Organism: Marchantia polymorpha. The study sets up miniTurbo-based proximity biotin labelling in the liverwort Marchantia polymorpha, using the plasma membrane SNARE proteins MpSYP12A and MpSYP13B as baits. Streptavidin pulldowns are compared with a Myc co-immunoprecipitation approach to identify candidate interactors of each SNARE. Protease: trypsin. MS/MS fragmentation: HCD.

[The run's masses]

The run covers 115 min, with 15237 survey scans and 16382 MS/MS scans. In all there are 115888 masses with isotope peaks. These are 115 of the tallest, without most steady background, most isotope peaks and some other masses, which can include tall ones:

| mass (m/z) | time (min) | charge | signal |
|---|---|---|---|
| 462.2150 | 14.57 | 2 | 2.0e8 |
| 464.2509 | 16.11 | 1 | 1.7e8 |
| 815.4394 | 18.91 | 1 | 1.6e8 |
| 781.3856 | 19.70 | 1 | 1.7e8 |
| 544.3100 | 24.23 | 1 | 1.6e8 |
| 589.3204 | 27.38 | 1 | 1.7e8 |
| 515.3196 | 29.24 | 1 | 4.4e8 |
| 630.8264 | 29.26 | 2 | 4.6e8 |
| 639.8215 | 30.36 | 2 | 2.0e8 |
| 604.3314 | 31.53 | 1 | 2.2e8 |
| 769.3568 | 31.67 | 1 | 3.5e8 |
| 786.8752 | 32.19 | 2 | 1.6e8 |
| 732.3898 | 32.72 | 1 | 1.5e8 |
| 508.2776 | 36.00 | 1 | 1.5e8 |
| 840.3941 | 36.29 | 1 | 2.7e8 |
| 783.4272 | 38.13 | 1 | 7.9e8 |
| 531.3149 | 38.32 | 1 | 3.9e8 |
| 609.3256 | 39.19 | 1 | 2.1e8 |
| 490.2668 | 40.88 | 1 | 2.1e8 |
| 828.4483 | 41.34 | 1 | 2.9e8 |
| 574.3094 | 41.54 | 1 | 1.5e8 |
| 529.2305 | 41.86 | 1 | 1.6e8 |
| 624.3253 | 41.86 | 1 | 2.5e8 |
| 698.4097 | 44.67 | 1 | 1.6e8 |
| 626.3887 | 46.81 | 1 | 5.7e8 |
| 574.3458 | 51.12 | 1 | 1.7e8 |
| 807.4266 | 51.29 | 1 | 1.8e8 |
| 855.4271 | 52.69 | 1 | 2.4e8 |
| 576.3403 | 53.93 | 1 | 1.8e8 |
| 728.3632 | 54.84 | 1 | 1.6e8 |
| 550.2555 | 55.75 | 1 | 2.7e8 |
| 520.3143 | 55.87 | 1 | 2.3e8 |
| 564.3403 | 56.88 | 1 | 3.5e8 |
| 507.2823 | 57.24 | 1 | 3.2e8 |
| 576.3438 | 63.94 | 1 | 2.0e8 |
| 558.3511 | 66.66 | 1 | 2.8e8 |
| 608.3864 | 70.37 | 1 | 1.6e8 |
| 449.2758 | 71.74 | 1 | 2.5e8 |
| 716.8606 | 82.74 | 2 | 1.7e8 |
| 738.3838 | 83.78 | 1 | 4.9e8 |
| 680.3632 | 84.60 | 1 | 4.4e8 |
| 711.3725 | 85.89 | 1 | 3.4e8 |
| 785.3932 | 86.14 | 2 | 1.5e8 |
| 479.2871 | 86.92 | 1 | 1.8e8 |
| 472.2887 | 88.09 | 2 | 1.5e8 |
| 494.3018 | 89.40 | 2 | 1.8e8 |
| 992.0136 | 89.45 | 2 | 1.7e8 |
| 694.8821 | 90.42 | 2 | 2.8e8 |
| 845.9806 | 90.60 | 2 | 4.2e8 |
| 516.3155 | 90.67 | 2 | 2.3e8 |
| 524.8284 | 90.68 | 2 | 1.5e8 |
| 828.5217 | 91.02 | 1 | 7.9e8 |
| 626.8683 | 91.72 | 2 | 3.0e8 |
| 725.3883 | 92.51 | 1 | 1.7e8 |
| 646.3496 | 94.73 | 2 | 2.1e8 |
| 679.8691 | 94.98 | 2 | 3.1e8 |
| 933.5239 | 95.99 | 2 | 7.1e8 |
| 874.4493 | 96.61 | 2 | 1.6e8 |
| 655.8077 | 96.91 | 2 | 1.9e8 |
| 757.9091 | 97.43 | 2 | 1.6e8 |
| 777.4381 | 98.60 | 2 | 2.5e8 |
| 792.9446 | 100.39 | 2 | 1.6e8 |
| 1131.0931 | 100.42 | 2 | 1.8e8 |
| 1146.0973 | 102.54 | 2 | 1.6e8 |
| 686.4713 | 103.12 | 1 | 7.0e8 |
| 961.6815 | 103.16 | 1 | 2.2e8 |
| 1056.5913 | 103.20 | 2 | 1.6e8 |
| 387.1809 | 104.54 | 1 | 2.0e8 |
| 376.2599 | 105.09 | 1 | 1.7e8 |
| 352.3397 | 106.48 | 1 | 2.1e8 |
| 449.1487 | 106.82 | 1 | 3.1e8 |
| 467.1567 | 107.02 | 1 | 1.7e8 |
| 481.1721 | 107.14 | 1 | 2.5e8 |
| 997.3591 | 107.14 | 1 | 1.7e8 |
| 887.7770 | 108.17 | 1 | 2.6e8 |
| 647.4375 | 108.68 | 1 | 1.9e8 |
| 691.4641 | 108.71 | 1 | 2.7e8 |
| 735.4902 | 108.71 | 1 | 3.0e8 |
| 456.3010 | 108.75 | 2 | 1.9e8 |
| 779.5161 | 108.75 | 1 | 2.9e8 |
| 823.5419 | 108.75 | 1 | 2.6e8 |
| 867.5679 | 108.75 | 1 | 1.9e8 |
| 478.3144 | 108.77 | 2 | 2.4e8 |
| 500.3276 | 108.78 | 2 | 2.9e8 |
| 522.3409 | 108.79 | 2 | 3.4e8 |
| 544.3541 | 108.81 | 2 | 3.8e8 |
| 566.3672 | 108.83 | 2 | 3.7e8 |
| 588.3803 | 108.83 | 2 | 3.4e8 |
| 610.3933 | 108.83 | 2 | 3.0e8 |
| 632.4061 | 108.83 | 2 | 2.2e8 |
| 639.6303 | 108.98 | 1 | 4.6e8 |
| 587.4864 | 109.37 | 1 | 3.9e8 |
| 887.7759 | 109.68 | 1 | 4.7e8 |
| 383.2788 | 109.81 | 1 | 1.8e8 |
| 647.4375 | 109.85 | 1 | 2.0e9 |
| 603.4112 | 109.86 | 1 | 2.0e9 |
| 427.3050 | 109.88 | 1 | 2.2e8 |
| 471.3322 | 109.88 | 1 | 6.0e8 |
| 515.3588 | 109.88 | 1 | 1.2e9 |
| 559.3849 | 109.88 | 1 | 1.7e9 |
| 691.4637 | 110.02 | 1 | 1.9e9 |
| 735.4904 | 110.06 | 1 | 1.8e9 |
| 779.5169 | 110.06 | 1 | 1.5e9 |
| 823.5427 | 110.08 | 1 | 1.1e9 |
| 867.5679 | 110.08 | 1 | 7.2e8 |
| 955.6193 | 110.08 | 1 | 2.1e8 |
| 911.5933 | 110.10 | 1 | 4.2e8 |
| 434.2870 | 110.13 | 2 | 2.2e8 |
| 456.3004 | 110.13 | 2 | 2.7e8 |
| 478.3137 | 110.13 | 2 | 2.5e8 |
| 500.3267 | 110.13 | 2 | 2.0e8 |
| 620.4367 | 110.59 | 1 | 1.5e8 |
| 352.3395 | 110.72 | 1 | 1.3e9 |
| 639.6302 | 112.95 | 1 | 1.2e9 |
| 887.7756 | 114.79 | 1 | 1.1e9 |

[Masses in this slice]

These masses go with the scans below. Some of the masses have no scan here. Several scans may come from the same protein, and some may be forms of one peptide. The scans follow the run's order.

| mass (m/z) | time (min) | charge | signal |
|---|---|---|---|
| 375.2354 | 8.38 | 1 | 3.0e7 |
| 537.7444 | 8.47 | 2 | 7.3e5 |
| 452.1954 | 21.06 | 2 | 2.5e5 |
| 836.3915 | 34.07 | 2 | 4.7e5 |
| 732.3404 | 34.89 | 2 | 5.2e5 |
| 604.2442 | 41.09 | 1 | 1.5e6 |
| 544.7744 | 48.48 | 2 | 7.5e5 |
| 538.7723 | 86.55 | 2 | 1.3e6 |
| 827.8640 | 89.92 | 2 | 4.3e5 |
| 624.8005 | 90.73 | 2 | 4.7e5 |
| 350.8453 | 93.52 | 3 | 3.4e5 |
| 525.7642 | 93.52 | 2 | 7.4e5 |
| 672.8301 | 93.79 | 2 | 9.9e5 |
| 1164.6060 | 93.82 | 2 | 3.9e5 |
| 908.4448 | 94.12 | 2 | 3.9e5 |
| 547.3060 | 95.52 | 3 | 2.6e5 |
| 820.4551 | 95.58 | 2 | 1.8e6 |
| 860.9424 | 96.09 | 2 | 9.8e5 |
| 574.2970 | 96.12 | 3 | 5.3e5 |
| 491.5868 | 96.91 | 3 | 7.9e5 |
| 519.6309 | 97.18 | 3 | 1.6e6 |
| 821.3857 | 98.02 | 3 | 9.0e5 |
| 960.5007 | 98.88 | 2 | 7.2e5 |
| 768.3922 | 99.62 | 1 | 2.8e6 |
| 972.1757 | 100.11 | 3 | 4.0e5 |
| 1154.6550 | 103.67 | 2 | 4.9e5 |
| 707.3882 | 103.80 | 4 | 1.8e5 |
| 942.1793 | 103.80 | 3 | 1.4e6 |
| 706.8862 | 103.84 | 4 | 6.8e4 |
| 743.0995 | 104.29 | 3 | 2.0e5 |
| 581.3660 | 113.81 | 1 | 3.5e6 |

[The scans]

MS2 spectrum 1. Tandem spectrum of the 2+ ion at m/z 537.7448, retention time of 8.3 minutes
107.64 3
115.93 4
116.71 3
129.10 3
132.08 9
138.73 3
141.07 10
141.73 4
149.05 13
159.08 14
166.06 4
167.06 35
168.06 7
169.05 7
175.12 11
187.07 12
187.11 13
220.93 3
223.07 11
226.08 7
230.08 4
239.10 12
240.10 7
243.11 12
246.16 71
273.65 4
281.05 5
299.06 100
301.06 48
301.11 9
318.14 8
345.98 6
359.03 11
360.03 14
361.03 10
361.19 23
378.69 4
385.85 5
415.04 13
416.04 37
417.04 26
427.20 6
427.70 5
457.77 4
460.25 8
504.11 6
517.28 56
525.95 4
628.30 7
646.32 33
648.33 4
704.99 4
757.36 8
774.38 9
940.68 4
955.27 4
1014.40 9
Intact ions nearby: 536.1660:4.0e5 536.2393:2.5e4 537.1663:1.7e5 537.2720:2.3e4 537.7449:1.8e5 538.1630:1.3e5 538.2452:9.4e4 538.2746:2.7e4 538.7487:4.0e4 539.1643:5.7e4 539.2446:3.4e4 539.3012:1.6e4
What each peak is: y1 +R = 175.12, y2 +A = 246.16, y3 +D = 361.19, y4 +V = 460.25, y5 +G = 517.28, y6 +E = 646.32, y7 +Q = 774.38, b2 +AD = 187.07, b3 +N = 301.11, y6-H2O = 628.30, y7-NH3 = 757.36, y7-H2O++ = 378.69, a2 = 159.08
Rank 1: ADNQEGVDAR
Estimated probability: 99%
Protein: CBM20 domain-containing protein (Mp_6g15850, A0AAF6BSI0)

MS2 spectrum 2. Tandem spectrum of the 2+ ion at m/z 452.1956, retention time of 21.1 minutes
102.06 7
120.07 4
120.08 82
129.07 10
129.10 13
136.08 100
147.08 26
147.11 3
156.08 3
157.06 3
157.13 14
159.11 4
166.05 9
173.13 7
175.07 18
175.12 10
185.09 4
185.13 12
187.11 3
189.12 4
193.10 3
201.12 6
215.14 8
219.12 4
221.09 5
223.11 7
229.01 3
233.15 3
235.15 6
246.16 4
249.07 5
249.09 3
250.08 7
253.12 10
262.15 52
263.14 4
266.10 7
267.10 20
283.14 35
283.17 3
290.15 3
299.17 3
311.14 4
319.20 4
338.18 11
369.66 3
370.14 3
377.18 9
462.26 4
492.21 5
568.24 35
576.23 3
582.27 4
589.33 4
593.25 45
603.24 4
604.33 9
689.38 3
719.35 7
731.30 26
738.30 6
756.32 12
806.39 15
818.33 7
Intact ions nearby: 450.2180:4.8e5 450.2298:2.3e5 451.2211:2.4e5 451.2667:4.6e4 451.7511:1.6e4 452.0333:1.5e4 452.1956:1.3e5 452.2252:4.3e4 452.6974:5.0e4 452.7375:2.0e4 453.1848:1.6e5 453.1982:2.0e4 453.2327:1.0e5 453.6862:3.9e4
What each peak is: y1 +R = 175.12, y2 +S = 262.15, y3 +D = 377.18, y4 +D = 492.21, y5 +T = 593.25, y6 +Y = 756.32, b2 +FY = 311.14, y5-NH3 = 576.23, y6-H2O = 738.30, y6-H2O++ = 369.66, a2 = 283.14, Imm-F = 120.08, Imm-Y = 136.08
Rank 1: FYTDDSR
Estimated probability: 99%
Protein: NTF2 domain-containing protein (AXG93_1593s1500, A0A176WNK1)

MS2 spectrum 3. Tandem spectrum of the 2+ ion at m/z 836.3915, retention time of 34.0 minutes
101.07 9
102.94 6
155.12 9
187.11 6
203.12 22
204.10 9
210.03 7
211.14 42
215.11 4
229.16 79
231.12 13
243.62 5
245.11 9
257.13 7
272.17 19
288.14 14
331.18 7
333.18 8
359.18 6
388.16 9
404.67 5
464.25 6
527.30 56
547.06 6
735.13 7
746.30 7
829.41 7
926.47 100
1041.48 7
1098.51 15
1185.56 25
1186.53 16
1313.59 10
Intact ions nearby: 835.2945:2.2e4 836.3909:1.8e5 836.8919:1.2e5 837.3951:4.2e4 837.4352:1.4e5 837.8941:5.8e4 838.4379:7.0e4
What each peak is: y2 +PR = 272.17, y5 +PGT = 527.30, y9 = 829.41, y10 +P = 926.47, y11 +D = 1041.48, y12 +G = 1098.51, y13 +S = 1185.56, y14 +Q = 1313.59, b2 +VM = 231.12, b3 +G = 288.14, b4 +A = 359.18, b8 = 746.30, a2 = 203.12, a4 = 331.18, internal GAQ = 257.13, internal MGAQ = 388.16, Imm-Q = 101.07
Rank 1: VMGAQSGDPSSGAPGTPR
Estimated probability: 99%
Protein: Exocyst complex component Sec10 (AXG93_1860s1140, A0A176VHB3)

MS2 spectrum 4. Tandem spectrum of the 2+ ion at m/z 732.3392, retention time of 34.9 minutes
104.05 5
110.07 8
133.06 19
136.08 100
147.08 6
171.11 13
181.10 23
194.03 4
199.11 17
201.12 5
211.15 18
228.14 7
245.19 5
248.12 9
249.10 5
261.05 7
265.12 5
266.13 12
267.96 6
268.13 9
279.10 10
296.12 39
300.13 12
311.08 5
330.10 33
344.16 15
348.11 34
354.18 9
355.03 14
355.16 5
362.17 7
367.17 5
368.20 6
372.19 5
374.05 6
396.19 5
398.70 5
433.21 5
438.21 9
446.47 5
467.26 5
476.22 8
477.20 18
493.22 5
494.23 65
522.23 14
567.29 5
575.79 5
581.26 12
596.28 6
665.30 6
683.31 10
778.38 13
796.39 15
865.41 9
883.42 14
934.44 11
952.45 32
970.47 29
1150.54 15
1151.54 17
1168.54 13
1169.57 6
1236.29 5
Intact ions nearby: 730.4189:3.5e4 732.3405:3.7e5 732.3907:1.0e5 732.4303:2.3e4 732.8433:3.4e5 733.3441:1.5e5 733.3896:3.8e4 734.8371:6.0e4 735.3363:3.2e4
What each peak is: y1 +N = 133.06, y2 +Y = 296.12, y4 +PT = 494.23, y5 +S = 581.26, b2 +HQ = 266.13, b3 +T = 367.17, b4 +A = 438.21, b6 +GT = 596.28, b7 +S = 683.31, b8 +L = 796.39, b8++ = 398.70, b9 +S = 883.42, b10 +S = 970.47, b12 +PT = 1168.54, y2-NH3 = 279.10, y4-H2O = 476.22, y4-NH3 = 477.20, b2-NH3 = 249.10, b7-H2O = 665.30, b8-H2O = 778.38, b9-H2O = 865.41, b9-H2O++ = 433.21, b10-H2O = 952.45, b12-H2O = 1150.54, b12-NH3 = 1151.54, b12-H2O++ = 575.79, internal PT-CO = 171.11, internal PT-H2O = 181.10, internal PT = 199.11, internal SL = 201.12, internal TY = 265.12, Imm-H = 110.07, Imm-Y = 136.08
Rank 1: HQTAGTSLSSPTYN
Estimated probability: 99%
Protein: NTF2 domain-containing protein (AXG93_1593s1500, A0A176WNK1)

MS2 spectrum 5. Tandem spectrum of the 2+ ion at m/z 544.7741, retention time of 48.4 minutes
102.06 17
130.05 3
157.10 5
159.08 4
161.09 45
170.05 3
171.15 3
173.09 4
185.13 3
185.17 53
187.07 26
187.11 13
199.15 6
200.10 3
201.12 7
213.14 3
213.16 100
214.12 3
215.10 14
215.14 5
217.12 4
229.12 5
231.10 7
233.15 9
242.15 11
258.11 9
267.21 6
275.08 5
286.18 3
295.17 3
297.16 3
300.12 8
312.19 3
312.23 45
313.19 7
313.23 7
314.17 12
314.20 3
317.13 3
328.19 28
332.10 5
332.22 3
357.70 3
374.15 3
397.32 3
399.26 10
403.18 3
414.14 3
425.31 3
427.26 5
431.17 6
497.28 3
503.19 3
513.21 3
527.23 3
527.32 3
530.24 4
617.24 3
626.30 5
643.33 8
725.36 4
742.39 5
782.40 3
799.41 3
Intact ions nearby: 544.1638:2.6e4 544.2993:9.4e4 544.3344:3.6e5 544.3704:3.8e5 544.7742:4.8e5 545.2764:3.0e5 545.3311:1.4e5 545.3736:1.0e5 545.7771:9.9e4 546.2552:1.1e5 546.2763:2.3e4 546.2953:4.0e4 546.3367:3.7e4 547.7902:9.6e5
What each peak is: y2 +AA = 161.09, b2 +IV = 213.16, b3 +V = 312.23, b6 +NC[Carbamidomethyl]G = 643.33, b7 +V = 742.39, b8 +G = 799.41, b6-NH3 = 626.30, b7-NH3 = 725.36, b8-NH3 = 782.40, a2 = 185.17, internal GV = 157.10, internal GE-CO = 159.08, internal VV-CO = 171.15, internal GE = 187.07, internal VV = 199.15, internal VN = 214.12, internal GEA = 258.11, internal NC[Carbamidomethyl] = 275.08, internal C[Carbamidomethyl]GV = 317.13, internal NC[Carbamidomethyl]G = 332.10, internal VNC[Carbamidomethyl] = 374.15, internal VNC[Carbamidomethyl]G = 431.17, Imm-E = 102.06
Rank 1: IVVNC[Carbamidomethyl]GVGEAA
Estimated probability: 99%
Protein: Large ribosomal subunit protein uL5c (AXG93_3256s1100, A0A176VLP2)

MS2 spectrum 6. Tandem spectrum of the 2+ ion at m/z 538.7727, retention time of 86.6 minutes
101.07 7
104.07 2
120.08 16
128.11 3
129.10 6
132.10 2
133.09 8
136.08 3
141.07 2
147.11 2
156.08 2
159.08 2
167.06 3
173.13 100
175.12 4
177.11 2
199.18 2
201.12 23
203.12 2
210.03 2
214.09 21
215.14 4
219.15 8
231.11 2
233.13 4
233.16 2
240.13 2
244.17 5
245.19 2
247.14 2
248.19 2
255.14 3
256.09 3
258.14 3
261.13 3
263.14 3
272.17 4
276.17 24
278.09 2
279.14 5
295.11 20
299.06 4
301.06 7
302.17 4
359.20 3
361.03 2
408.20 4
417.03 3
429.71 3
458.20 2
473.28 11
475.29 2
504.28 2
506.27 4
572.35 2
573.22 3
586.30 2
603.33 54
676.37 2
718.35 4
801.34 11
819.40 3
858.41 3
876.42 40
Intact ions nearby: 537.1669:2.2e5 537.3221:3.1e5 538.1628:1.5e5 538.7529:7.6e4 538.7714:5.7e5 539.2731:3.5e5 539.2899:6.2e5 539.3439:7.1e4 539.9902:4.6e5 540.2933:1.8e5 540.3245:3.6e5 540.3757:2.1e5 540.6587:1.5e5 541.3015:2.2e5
What each peak is: y1 +R = 175.12, y2 +P = 272.17, y3 +S = 359.20, y4 +F = 506.27, y5 +P = 603.33, y5++ = 302.17, y7 +TD = 819.40, y8 +G = 876.42, b2 +TV = 201.12, b3 +G = 258.14, y2-NH3 = 255.14, y5-NH3 = 586.30, y8-H2O = 858.41, y8-H2O++ = 429.71, b3-H2O = 240.13, a2 = 173.13, internal GT-H2O = 141.07, internal GT = 159.08, Imm-F = 120.08
Rank 1: TVGTDPFSPR
Estimated probability: 99%
Protein: CBM20 domain-containing protein (Mp_6g15850, A0AAF6BSI0)

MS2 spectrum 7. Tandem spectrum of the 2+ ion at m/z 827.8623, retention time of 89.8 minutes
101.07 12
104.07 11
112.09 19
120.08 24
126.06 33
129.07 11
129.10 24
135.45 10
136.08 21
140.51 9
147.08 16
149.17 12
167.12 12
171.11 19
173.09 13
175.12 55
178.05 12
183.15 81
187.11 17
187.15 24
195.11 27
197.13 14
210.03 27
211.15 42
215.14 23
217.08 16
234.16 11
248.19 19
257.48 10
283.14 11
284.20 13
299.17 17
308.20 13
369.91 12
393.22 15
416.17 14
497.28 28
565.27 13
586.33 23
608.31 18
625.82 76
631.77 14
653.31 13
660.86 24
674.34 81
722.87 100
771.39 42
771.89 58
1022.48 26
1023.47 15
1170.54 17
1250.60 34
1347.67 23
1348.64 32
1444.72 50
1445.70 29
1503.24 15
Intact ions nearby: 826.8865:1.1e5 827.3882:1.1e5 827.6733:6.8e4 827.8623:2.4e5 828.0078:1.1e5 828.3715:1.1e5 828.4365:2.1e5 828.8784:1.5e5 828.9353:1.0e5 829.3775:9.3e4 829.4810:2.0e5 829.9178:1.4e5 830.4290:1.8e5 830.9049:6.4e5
What each peak is: -
Rank 1: no confident match

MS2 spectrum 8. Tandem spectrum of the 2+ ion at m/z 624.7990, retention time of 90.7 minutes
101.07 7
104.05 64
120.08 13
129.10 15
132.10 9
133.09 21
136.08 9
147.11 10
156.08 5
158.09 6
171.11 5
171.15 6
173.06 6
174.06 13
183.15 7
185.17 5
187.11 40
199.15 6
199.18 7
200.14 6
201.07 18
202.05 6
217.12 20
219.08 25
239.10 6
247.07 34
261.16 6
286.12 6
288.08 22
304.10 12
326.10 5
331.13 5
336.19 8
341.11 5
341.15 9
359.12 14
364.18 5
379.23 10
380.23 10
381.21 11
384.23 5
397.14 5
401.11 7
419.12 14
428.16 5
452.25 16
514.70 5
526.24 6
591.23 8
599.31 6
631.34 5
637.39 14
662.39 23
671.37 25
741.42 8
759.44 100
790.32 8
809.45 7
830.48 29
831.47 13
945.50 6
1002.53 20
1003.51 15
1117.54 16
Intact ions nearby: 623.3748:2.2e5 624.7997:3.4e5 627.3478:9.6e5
What each peak is: y1 +K = 147.11, y3 +SF = 381.21, y4 +A = 452.25, y6 +PI = 662.39, y7 +P = 759.44, y7++ = 380.23, y8 +A = 830.48, y9 +D = 945.50, y10 +G = 1002.53, y11 +D = 1117.54, b2 +MD = 247.07, b3 +G = 304.10, b4 +D = 419.12, y1-H2O = 129.10, y3-NH3 = 364.18, y7-H2O = 741.42, b4-H2O = 401.11, a2 = 219.08, internal DG = 173.06, internal DGD = 288.08, internal GDAP = 341.15, internal DGDA = 359.12, internal APPI = 379.23, Imm-M = 104.05, Imm-F = 120.08
Rank 1: MDGDAPPIASFK
Estimated probability: 99%
Protein: CBM20 domain-containing protein (Mp_6g15850, A0AAF6BSI0)

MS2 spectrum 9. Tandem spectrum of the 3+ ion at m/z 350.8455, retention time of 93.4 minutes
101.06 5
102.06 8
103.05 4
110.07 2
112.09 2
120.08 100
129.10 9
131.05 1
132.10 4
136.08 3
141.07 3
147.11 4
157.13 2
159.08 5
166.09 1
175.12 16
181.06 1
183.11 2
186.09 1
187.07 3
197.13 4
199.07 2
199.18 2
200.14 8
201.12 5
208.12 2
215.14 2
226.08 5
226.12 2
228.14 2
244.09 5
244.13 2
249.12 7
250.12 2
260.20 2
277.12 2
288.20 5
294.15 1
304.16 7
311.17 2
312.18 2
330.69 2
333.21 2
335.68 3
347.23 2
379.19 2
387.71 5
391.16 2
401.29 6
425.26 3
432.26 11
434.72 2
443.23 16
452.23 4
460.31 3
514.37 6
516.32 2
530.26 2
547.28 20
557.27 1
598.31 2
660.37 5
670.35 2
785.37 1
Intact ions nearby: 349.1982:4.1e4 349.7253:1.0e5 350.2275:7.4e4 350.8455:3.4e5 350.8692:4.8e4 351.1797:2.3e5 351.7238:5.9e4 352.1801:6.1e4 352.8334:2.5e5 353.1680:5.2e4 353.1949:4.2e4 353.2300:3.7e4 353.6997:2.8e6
What each peak is: y1 +R = 175.12, y2 +E = 304.16, y3 +K = 432.26, y4 +D = 547.28, y5 +I = 660.37, y5++ = 330.69, y6++ +N = 387.71, y7++ +E = 452.23, b2 +FE = 277.12, b3 +N = 391.16, y3-NH3++ = 208.12, y4-NH3 = 530.26, y6-NH3++ = 379.19, y7-H2O++ = 443.23, a2 = 249.12, internal NI-CO = 200.14, internal EN-H2O = 226.08, internal NI = 228.14, internal EN = 244.09, internal DK = 244.13, Imm-E = 102.06, Imm-R-NH3 = 112.09, Imm-F = 120.08
Rank 1: FENIDKER
Estimated probability: 99%
Protein: Large ribosomal subunit protein uL5c (AXG93_3256s1100, A0A176VLP2)

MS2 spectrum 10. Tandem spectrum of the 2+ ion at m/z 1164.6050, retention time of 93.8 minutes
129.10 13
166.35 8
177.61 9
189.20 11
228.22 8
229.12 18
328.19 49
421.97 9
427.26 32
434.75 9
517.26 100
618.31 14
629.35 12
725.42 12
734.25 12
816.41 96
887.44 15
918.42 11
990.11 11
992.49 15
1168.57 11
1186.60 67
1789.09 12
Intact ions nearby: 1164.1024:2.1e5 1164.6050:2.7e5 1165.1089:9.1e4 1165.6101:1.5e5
What each peak is: y5 = 517.26, y6 +T = 618.31, y8 +PT = 816.41, y9 +A = 887.44, y12 +PTT = 1186.60, b2 +DL = 229.12, b3 +V = 328.19, b4 +V = 427.26, b8 = 725.42, y1-H2O = 129.10, y12-H2O = 1168.57
Rank 1: DLVVLGGAESSLPTTAPTTPGESK isolated at M+1
Estimated probability: 90%
Protein: CBM20 domain-containing protein (Mp_6g15850, A0AAF6BSI0)

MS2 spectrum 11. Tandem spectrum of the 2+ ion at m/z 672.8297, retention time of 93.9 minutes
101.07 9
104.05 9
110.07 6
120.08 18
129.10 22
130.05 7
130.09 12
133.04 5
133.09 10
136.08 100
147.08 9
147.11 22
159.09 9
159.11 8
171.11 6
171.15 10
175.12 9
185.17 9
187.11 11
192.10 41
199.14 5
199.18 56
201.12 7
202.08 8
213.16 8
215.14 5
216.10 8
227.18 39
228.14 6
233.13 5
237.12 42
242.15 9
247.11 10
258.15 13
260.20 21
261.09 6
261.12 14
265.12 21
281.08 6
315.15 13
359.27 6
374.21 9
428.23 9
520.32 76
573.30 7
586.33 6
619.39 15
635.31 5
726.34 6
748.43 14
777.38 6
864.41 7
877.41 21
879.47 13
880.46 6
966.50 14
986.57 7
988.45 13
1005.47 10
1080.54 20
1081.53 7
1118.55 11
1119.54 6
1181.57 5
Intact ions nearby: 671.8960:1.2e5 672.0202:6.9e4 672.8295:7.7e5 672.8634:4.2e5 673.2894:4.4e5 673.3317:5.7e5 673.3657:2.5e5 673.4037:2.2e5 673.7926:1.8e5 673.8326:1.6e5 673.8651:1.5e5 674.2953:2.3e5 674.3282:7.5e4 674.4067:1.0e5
What each peak is: y1 +K = 147.11, y2 +L = 260.20, y4 +PY = 520.32, y5 +V = 619.39, y6 +E = 748.43, y7 +M = 879.47, y8 +S = 966.50, y9 +N = 1080.54, b2 +YT = 265.12, y1-H2O = 129.10, y1-NH3 = 130.09, b2-H2O = 247.11, a2 = 237.12, internal NS = 202.08, internal TN = 216.10, internal PY-CO = 233.13, internal ME = 261.09, internal PY = 261.12, internal PYL = 374.21, Imm-M = 104.05, Imm-Y = 136.08
Rank 1: YTNSMEVPYLK
Estimated probability: 99%
Protein: Large ribosomal subunit protein uL5c (AXG93_3256s1100, A0A176VLP2)

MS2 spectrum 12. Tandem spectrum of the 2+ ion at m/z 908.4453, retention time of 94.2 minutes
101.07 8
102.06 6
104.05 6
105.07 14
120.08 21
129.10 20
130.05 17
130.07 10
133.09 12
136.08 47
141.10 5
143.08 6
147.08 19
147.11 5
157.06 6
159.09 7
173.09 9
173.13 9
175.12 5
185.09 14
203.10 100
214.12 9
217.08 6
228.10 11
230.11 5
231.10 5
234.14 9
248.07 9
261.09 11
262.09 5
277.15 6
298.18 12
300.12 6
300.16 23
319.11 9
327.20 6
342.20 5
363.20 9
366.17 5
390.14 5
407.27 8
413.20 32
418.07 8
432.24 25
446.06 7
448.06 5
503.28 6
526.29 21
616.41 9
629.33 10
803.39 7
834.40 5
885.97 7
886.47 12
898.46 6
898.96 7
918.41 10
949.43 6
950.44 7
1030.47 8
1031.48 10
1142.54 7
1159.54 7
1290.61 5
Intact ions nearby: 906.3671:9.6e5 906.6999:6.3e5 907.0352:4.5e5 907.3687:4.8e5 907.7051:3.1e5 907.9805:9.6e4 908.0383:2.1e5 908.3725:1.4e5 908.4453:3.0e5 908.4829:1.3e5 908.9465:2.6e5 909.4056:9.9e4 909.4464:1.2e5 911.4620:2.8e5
What each peak is: y1 +K = 147.11, y2 +S = 234.14, y4 +PT = 432.24, y5 +A = 503.28, y8 +GDQ = 803.39, y9 +D = 918.41, y10 +L = 1031.48, y11 +Q = 1159.54, y12 +M = 1290.61, b2 +[Acetyl]-AA = 185.09, b3 +L = 298.18, b4 +D = 413.20, b5 +L = 526.29, b8 +MQL = 898.46, y1-H2O = 129.10, y11-NH3 = 1142.54, internal ALD = 300.16, internal LDL = 342.20, Imm-Q = 101.07, Imm-M = 104.05
Rank 1: [Acetyl]-AALDLMQLDGDQAPTSK
Estimated probability: 99%
Protein: non-specific serine/threonine protein kinase (AXG93_2587s1030, A0A176WQI4)

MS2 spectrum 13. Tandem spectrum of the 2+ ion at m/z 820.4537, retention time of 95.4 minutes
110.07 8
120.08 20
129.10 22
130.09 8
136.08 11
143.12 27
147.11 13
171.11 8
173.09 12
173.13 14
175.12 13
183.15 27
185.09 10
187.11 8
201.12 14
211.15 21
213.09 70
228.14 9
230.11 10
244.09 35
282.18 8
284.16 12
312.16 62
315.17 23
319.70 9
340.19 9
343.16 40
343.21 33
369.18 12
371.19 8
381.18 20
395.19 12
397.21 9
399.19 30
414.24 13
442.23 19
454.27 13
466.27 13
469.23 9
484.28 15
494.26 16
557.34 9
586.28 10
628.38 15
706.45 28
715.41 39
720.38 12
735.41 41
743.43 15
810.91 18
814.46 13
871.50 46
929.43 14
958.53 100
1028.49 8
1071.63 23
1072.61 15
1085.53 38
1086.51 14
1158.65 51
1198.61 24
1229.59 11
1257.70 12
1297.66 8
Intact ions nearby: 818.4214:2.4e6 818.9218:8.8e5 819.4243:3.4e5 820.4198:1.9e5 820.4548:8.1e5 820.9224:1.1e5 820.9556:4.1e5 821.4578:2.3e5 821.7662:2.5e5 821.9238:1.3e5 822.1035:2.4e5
What each peak is: y1 +R = 175.12, y3 +PA = 343.21, y5 +TL = 557.34, y6 +A = 628.38, y7 +S = 715.41, y9 +GV = 871.50, y10 +S = 958.53, y11 +I = 1071.63, y12 +S = 1158.65, y13 +V = 1257.70, y15++ +PD = 735.41, b2 +GI = 171.11, a2 = 143.12, internal LPA = 282.18, internal PDV = 312.16, internal GVSA = 315.17, internal PDVS = 399.19
Rank 1: GIPDVSISGVSATLPAR
Estimated probability: 99%
Protein: CBM20 domain-containing protein (Mp_6g15850, A0AAF6BSI0)
Probable second peptide in the scan: AGDVVLGVDGYQFTAK/2 at m/z 820.42, with y1 = 147.11, b3 = 244.09, b4 = 343.16, b5 = 442.23, y4 = 466.27, y10 = 1085.53, y11 = 1198.61

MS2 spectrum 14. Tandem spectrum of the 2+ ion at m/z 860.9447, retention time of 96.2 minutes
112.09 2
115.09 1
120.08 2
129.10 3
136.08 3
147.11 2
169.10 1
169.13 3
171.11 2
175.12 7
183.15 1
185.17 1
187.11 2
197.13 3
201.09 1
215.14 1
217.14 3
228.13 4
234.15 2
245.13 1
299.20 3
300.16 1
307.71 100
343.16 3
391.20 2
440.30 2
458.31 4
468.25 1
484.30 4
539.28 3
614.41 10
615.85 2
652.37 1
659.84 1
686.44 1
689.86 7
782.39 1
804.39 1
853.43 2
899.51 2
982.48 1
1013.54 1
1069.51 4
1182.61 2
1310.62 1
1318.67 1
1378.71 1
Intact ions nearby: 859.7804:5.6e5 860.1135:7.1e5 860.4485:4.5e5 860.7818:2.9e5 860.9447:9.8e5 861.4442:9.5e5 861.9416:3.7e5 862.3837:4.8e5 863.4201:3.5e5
What each peak is: y1 +K = 147.11, y2 +S = 234.15, y4 +YA = 468.25, y7 +GEK = 782.39, y8 +A = 853.43, y9 +E = 982.48, y10 +S = 1069.51, y11 +L = 1182.61, y13 +PV = 1378.71, y13++ = 689.86, y16++ +GGD = 804.39, b2 +IG = 171.11, b3 +G = 228.13, b4 +D = 343.16, b6 +PV = 539.28, b7 +L = 652.37, y1-H2O = 129.10, Imm-Y = 136.08
Rank 1: IGGDPVLSEAGEKYASK
Estimated probability: 99%
Protein: CBM20 domain-containing protein (Mp_6g15850, A0AAF6BSI0)

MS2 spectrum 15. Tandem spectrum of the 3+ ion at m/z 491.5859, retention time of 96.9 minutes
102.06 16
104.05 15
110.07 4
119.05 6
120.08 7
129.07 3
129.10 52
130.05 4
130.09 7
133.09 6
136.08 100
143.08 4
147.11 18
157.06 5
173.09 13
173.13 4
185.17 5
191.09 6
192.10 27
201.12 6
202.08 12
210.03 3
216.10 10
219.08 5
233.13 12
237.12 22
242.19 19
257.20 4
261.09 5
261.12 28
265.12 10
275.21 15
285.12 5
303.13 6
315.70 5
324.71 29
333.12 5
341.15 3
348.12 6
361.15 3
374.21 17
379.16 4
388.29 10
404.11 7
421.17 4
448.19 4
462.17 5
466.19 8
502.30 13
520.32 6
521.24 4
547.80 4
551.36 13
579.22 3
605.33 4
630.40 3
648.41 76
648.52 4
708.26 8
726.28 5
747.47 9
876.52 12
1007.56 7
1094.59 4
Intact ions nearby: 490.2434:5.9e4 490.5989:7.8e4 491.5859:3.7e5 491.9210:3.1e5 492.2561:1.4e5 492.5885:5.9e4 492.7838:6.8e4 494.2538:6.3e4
Against scan 11, the neutral mass is about 128.09 Da heavier. The peaks in common include that scan's b2 and y1. Moved by the same mass: scan 11's y2 to 388.29 (y3 here), y4 to 648.41 (y5 here), y5 to 747.47 (y6 here), y6 to 876.52 (y7 here), y7 to 1007.56 (y8 here).
What each peak is: y1 +K = 147.11, y2 +K = 275.21, y3 +L = 388.29, y4 +Y = 551.36, y5 +P = 648.41, y5++ = 324.71, y6 +V = 747.47, y7 +E = 876.52, y8 +M = 1007.56, y9 +S = 1094.59, y9++ = 547.80, b2 +YT = 265.12, b3 +N = 379.16, b4 +S = 466.19, b6 +ME = 726.28, y1-H2O = 129.10, y1-NH3 = 130.09, y2-H2O = 257.20, b3-H2O = 361.15, b4-H2O = 448.19, b5-H2O = 579.22, b6-H2O = 708.26, a2 = 237.12, internal SM-CO = 191.09, internal NS = 202.08, internal TN = 216.10, internal SM = 219.08, internal PY-CO = 233.13, internal LK = 242.19, internal ME = 261.09, internal PY = 261.12, internal TNS-H2O = 285.12, internal TNS = 303.13, internal NSM = 333.12, internal SME = 348.12, internal PYL = 374.21, internal NSME = 462.17, internal PYLK = 502.30, Imm-E = 102.06, Imm-M = 104.05, Imm-Y = 136.08
Rank 1: YTNSMEVPYLKK
Estimated probability: 99%
Protein: Large ribosomal subunit protein uL5c (AXG93_3256s1100, A0A176VLP2)

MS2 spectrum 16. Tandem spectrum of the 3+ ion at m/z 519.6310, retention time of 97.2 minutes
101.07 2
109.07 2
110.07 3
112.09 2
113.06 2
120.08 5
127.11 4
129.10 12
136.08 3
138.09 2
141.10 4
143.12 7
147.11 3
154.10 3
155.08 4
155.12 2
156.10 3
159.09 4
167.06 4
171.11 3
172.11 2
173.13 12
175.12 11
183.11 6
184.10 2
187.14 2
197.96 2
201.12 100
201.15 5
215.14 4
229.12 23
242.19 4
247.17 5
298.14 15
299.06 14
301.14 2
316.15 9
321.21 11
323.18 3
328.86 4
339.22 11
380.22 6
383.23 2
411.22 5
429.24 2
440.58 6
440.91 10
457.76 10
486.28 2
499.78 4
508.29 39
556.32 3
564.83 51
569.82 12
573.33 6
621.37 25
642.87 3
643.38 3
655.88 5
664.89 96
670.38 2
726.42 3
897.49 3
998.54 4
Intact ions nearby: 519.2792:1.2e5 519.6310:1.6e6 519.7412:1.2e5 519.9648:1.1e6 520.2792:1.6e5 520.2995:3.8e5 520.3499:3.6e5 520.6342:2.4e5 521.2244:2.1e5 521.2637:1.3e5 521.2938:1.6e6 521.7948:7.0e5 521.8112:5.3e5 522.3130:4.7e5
What each peak is: y1 +R = 175.12, y5 = 573.33, y8++ +GQR = 457.76, y9++ +T = 508.29, y10++ +I = 564.83, y11++ +L = 621.37, y12++ +S = 664.89, b2 +DL = 229.12, b3 +S = 316.15, b4 +L = 429.24, y8-NH3 = 897.49, y9-NH3 = 998.54, y9-NH3++ = 499.78, y12-H2O++ = 655.88, b3-H2O = 298.14, b4-H2O = 411.22, a2 = 201.12, internal IT-CO = 187.14, internal IT = 215.14, Imm-Q = 101.07, Imm-R-NH3 = 112.09
Rank 1: DLSLITGQRPVTTR
Estimated probability: 99%
Protein: Large ribosomal subunit protein uL5c (AXG93_3256s1100, A0A176VLP2)

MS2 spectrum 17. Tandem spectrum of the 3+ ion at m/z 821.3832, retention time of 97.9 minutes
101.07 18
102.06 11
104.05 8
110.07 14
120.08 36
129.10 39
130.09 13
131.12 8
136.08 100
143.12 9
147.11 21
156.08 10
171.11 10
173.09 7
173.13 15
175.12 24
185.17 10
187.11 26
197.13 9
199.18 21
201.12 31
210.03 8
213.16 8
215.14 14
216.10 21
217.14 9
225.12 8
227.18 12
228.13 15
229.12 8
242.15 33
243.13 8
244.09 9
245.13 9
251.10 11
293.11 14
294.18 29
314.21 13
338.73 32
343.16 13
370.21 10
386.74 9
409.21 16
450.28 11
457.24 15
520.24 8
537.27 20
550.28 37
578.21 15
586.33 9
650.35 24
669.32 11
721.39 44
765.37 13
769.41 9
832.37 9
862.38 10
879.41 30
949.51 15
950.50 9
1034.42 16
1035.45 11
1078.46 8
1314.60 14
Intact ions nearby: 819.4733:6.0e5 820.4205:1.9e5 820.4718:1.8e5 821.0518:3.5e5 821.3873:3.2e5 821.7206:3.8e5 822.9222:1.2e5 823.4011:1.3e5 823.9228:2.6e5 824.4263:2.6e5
What each peak is: y1 +K = 147.11, y2 +F = 294.18, y3 +D = 409.21, y4 +Q = 537.27, y5 +L = 650.35, y6 +A = 721.39, y8 +EV = 949.51, b2 +IQ = 242.15, b3 +Q = 370.21, b4 +S = 457.24, b6 +PD = 669.32, b7 +Y = 832.37, y1-H2O = 129.10, y1-NH3 = 130.09, y4-NH3 = 520.24, b2-NH3 = 225.12, internal VA-CO = 143.12, internal VA = 171.11, internal IS-CO = 173.13, internal IS = 201.12, internal QS = 216.10, internal DI = 229.12, internal QD = 244.09, internal YS = 251.10, internal YE = 293.11, internal PDYSD = 578.21, Imm-Q = 101.07, Imm-E = 102.06, Imm-F = 120.08, Imm-Y = 136.08
Rank 1: IQQSPDYSDISDYEVALQDFK isolated at M+1
Estimated probability: 99%
Protein: CBM20 domain-containing protein (Mp_6g15850, A0AAF6BSI0)

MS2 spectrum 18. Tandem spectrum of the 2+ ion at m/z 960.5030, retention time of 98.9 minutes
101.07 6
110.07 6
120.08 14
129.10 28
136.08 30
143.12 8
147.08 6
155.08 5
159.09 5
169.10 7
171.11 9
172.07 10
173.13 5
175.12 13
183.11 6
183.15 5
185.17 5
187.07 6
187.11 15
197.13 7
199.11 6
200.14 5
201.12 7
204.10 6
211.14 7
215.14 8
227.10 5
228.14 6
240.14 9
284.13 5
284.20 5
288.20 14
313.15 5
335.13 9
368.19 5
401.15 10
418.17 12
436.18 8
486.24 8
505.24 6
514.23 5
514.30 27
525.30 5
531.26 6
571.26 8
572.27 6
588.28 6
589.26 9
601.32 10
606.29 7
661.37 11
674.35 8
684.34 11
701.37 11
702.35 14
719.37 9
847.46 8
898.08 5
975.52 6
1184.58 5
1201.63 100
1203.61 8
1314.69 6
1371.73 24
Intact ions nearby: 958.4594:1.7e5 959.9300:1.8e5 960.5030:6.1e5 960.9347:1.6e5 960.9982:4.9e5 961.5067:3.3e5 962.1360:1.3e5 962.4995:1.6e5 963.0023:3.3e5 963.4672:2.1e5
What each peak is: y1 +R = 175.12, y2 +I = 288.20, y4 +PE = 514.30, y5 +F = 661.37, y7 +SV = 847.46, y8 +Q = 975.52, y10 +PE = 1201.63, y10++ = 601.32, y11 +L = 1314.69, y12 +G = 1371.73, b2 +GN = 172.07, b3 +Y = 335.13, b4 +T = 436.18, b6 +LG = 606.29, b7 +L = 719.37, y10-NH3 = 1184.58, b4-H2O = 418.17, b5-H2O = 531.26, b6-H2O = 588.28, b6-NH3 = 589.26, b7-H2O = 701.37, b7-NH3 = 702.35, internal LG-CO = 143.12, internal SV-H2O = 169.10, internal LG = 171.11, internal LP-CO = 183.15, internal SV = 187.11, internal TL-H2O = 197.13, internal PE-CO = 199.11, internal LP = 211.14, internal TL = 215.14, internal PE = 227.10, internal LGL = 284.20, Imm-Q = 101.07, Imm-F = 120.08, Imm-Y = 136.08
Rank 1: GNYTLGLPEQSVFPEIR
Estimated probability: 90%
Protein: Large ribosomal subunit protein uL5c (AXG93_3256s1100, A0A176VLP2)

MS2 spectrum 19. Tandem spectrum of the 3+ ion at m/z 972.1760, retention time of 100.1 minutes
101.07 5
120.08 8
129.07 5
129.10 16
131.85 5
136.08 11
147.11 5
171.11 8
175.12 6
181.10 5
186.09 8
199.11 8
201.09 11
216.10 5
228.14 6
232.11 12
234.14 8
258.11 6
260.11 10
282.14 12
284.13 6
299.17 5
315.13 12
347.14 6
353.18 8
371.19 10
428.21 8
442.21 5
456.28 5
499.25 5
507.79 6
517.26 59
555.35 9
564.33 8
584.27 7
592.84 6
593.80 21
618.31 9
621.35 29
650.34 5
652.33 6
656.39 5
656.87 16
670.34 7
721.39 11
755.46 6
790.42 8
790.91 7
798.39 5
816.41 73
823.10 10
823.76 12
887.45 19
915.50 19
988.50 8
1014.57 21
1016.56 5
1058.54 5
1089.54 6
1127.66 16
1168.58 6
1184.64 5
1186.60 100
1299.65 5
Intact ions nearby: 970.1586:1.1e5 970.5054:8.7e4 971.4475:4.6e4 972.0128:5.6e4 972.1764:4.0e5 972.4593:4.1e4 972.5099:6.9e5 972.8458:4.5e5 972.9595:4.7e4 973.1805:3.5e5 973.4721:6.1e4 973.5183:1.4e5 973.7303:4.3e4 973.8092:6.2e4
What each peak is: y1 +K = 147.11, y2 +S = 234.14, y5 +PGE = 517.26, y6 +T = 618.31, y8 +PT = 816.41, y9 +A = 887.45, y10 +T = 988.50, y11 +T = 1089.54, y12 +P = 1186.60, y12++ = 593.80, y13++ +L = 650.34, b2 +C[Carbamidomethyl]V = 260.11, b3 +S = 347.14, b8 = 915.50, b9 +V = 1014.57, b9++ = 507.79, b10 +L = 1127.66, b10++ = 564.33, b11++ +G = 592.84, b12++ +G = 621.35, b13++ +A = 656.87, b14++ +E = 721.39, y1-H2O = 129.10, y5-H2O = 499.25, y8-H2O = 798.39, y12-H2O = 1168.58, b4-H2O = 442.21, a2 = 232.11, internal GA-CO = 101.07, internal GA = 129.07, internal LG = 171.11, internal PT-H2O = 181.10, internal GGA = 186.09, internal PT = 199.11, internal AE = 201.09, internal LGG = 228.14, internal GAE = 258.11, internal PGE = 284.13, internal LGGA = 299.17, internal GGAE = 315.13, internal PTTA = 371.19, internal KDLV = 456.28
Rank 1: C[Carbamidomethyl]VSIKDLVVLGGAESSLPTTAPTTPGESK
Estimated probability: 99%
Protein: CBM20 domain-containing protein (Mp_6g15850, A0AAF6BSI0)

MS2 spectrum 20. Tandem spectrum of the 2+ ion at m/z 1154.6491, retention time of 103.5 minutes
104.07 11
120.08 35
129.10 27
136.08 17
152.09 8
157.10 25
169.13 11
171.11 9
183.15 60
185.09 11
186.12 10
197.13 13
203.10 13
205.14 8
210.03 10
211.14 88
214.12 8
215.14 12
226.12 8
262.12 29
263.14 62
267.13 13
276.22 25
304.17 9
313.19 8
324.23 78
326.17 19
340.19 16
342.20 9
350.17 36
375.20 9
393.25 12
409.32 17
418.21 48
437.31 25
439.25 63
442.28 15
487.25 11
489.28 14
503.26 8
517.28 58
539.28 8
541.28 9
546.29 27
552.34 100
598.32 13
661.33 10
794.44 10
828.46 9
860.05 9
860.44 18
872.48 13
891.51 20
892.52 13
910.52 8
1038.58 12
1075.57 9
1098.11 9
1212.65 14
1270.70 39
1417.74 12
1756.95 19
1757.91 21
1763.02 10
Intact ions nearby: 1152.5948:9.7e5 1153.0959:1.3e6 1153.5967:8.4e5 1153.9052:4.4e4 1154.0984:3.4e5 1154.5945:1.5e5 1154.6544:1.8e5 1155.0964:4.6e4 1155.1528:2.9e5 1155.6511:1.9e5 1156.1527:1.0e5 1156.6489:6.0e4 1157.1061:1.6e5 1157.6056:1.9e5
What each peak is: y2 +PF = 263.14, y3 +S = 350.17, y5 +PV = 546.29, y8 +KAD = 860.44, y12 = 1270.70, y16 = 1756.95, y20++ = 1098.11, b2 +LP = 211.14, b3 +I = 324.23, b4 +L = 437.31, b5 +D = 552.34, b8 +PLE = 891.51, b9 +F = 1038.58, b16 = 1763.02, a2 = 183.15, a4 = 409.32, internal SP-CO = 157.10, internal PV-CO = 169.13, internal SP = 185.09, internal PV = 197.13, internal TI = 215.14, internal LDP = 326.17, internal PLE = 340.19, internal ILD = 342.20, internal PILD = 439.25, internal PLEF = 487.25, Imm-F = 120.08
Rank 1: LPILDPLEFPVTIKADPVSPF
Estimated probability: 99%
Protein: CBM20 domain-containing protein (Mp_6g15850, A0AAF6BSI0)

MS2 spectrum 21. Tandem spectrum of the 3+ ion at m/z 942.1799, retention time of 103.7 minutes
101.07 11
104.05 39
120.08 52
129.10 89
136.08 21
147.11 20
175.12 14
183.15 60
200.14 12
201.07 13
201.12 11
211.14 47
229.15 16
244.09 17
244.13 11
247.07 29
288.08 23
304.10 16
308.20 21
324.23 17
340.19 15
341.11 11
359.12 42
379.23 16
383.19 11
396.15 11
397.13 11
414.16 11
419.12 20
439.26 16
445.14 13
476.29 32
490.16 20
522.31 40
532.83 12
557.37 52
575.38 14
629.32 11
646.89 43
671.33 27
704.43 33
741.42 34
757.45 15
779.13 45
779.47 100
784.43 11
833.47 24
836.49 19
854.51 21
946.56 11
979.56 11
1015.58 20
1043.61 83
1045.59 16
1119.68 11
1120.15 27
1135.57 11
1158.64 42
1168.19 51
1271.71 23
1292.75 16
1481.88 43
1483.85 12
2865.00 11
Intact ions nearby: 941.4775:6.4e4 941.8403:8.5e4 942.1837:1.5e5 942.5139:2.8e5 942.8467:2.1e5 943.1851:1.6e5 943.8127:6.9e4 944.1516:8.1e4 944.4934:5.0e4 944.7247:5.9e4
Relative to scan 8, the neutral mass is about 1575.93 Da heavier. Recurring here: that scan's b2, b3, b4 and y1. Shifted by that mass, divided by the ion's charge: scan 8's y7++ to 1168.19 (y21++ here).
What each peak is: y1 +K = 147.11, y5 = 557.37, y6 +F = 704.43, y7 +E = 833.47, y8 +L = 946.56, y9 +P = 1043.61, y9++ = 522.31, y10 +D = 1158.64, y11 +L = 1271.71, y13 +PI = 1481.88, y13++ = 741.42, y21++ = 1168.19, b2 +MD = 247.07, b3 +G = 304.10, b4 +D = 419.12, b5 +A = 490.16, y1-H2O = 129.10, internal GDA = 244.09, internal DGD = 288.08, internal PPI = 308.20, internal LPI = 324.23, internal DGDA = 359.12, internal APPI = 379.23, internal PILD = 439.26, internal SFKL = 476.29, Imm-M = 104.05, Imm-F = 120.08
Rank 1: MDGDAPPIASFKLPILDPLEFPVTIK
Estimated probability: 99%
Protein: CBM20 domain-containing protein (Mp_6g15850, A0AAF6BSI0)

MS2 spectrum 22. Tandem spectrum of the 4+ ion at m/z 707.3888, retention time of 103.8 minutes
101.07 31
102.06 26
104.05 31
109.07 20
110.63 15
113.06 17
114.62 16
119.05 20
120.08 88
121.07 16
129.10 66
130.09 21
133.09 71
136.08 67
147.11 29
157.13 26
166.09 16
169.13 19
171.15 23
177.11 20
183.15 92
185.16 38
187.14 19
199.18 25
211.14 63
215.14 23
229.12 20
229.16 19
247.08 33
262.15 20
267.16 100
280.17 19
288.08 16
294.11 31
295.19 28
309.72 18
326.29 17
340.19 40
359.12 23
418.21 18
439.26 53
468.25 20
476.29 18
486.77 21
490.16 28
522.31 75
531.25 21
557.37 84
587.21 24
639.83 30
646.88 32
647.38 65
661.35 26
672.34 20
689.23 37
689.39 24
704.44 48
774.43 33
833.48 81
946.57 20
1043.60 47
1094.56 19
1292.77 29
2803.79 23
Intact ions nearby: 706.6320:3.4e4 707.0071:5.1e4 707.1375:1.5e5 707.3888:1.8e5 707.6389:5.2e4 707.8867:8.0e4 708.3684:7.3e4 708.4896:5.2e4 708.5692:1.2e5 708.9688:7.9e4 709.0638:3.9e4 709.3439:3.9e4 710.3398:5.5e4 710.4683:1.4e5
What each peak is: y1 +K = 147.11, y5 = 557.37, y6 +F = 704.44, y7 +E = 833.48, y8 +L = 946.57, y9 +P = 1043.60, y9++ = 522.31, b2 +MD = 247.08, b5 +GDA = 490.16, b6 +P = 587.21, b13++ = 672.34, y1-H2O = 129.10, y1-NH3 = 130.09, internal DGD = 288.08, internal DGDA = 359.12, internal PILD = 439.26, internal SFKL = 476.29, Imm-E = 102.06, Imm-M = 104.05, Imm-F = 120.08
Rank 1: MDGDAPPIASFKLPILDPLEFPVTIK isolated at M+2
Estimated probability: 90%
Protein: CBM20 domain-containing protein (Mp_6g15850, A0AAF6BSI0)

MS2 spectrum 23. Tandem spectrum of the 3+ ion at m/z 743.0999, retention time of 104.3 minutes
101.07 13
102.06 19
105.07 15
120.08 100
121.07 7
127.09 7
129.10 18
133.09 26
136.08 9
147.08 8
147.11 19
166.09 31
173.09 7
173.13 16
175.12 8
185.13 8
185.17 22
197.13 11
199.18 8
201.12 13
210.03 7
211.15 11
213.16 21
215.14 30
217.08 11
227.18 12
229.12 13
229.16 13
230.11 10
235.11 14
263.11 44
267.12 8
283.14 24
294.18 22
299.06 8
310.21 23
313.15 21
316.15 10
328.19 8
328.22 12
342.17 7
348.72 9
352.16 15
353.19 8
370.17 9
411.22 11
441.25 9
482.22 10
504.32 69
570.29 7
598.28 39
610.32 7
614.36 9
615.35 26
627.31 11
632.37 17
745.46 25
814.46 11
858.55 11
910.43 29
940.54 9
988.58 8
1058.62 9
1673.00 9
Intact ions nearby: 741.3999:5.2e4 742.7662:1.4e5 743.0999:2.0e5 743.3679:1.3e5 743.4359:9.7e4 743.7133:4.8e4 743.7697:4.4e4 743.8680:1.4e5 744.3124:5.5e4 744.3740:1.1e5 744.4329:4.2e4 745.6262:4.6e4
What each peak is: y1 +K = 147.11, y2 +F = 294.18, y4 +PL = 504.32, y5 +Q = 632.37, y6 +L = 745.46, y7 +L = 858.55, y9 +AE = 1058.62, y14++ = 814.46, b2 +LT = 215.14, b3 +L = 328.22, y1-H2O = 129.10, y5-NH3 = 615.35, b2-H2O = 197.13, b3-H2O = 310.21, internal PPFV = 441.25, internal PPFVE = 570.29, Imm-Q = 101.07, Imm-E = 102.06, Imm-F = 120.08
Rank 1: LTLLTGPPFVEAELLQPLFK isolated at M+1
Estimated probability: 99%
Protein: Exocyst complex component Sec10 (AXG93_1860s1140, A0A176VHB3)

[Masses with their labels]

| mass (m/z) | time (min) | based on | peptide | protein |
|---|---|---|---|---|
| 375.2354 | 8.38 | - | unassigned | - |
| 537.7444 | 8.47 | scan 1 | ADNQEGVDAR | CBM20 domain-containing protein (A0AAF6BSI0) |
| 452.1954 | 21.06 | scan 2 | FYTDDSR | NTF2 domain-containing protein (A0A176WNK1) |
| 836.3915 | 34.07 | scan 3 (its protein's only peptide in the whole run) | VMGAQSGDPSSGAPGTPR | Exocyst complex component Sec10 (A0A176VHB3) (rests on one peptide) |
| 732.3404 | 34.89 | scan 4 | HQTAGTSLSSPTYN | NTF2 domain-containing protein (A0A176WNK1) |
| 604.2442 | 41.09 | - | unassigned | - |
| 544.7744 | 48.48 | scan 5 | IVVNC[Carbamidomethyl]GVGEAA | Large ribosomal subunit protein uL5c (A0A176VLP2) |
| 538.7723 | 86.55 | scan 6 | TVGTDPFSPR | CBM20 domain-containing protein (A0AAF6BSI0) |
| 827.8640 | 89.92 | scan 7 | unassigned | - |
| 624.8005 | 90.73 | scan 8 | MDGDAPPIASFK | CBM20 domain-containing protein (A0AAF6BSI0) |
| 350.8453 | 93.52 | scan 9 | FENIDKER | Large ribosomal subunit protein uL5c (A0A176VLP2) |
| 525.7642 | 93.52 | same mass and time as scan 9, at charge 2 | FENIDKER | Large ribosomal subunit protein uL5c (A0A176VLP2) |
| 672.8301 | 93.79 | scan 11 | YTNSMEVPYLK | Large ribosomal subunit protein uL5c (A0A176VLP2) |
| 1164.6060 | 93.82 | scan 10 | DLVVLGGAESSLPTTAPTTPGESK isolated at M+1 | CBM20 domain-containing protein (A0AAF6BSI0) |
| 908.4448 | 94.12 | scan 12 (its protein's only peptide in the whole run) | [Acetyl]-AALDLMQLDGDQAPTSK | non-specific serine/threonine protein kinase (A0A176WQI4) (rests on one peptide) |
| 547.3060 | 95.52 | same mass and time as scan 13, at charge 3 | GIPDVSISGVSATLPAR | CBM20 domain-containing protein (A0AAF6BSI0) |
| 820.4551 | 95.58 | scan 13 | GIPDVSISGVSATLPAR | CBM20 domain-containing protein (A0AAF6BSI0) |
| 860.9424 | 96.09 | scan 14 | IGGDPVLSEAGEKYASK | CBM20 domain-containing protein (A0AAF6BSI0) |
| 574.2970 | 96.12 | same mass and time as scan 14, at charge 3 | IGGDPVLSEAGEKYASK | CBM20 domain-containing protein (A0AAF6BSI0) |
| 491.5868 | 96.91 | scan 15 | YTNSMEVPYLKK | Large ribosomal subunit protein uL5c (A0A176VLP2) |
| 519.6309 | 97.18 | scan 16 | DLSLITGQRPVTTR | Large ribosomal subunit protein uL5c (A0A176VLP2) |
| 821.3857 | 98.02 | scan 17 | IQQSPDYSDISDYEVALQDFK isolated at M+1 | CBM20 domain-containing protein (A0AAF6BSI0) |
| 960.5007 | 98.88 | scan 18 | GNYTLGLPEQSVFPEIR | Large ribosomal subunit protein uL5c (A0A176VLP2) |
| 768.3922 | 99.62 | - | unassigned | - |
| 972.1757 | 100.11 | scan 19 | C[Carbamidomethyl]VSIKDLVVLGGAESSLPTTAPTTPGESK | CBM20 domain-containing protein (A0AAF6BSI0) |
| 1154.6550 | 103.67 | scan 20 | LPILDPLEFPVTIKADPVSPF | CBM20 domain-containing protein (A0AAF6BSI0) |
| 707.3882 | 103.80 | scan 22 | MDGDAPPIASFKLPILDPLEFPVTIK isolated at M+2 | CBM20 domain-containing protein (A0AAF6BSI0) |
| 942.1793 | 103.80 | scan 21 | MDGDAPPIASFKLPILDPLEFPVTIK | CBM20 domain-containing protein (A0AAF6BSI0) |
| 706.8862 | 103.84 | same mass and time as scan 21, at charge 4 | MDGDAPPIASFKLPILDPLEFPVTIK | CBM20 domain-containing protein (A0AAF6BSI0) |
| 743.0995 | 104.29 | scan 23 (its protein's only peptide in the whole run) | LTLLTGPPFVEAELLQPLFK isolated at M+1 | Exocyst complex component Sec10 (A0A176VHB3) (rests on one peptide) |
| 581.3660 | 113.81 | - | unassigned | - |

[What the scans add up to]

- Scans 1, 6, 8, 10, 13, 14, 17, 19, 20, 21 and 22: 10 peptides of CBM20 domain-containing protein (Mp_6g15850, A0AAF6BSI0). These scans cover residues 118-150, 172-188, 260-298, 421-430, 498-518 and 593-609 of its 768 residues.
- Scans 2 and 4: 2 peptides of NTF2 domain-containing protein (AXG93_1593s1500, A0A176WNK1). These scans cover residues 40-46 and 258-271 of its 523 residues.
- Scans 3 and 23: 2 peptides of Exocyst complex component Sec10 (AXG93_1860s1140, A0A176VHB3). These scans cover residues 169-188 and 556-573 of its 963 residues.
- Scans 5, 9, 11, 15, 16 and 18: 6 peptides of Large ribosomal subunit protein uL5c (AXG93_3256s1100, A0A176VLP2). These scans cover residues 106-128, 140-153 and 210-234 of its 287 residues.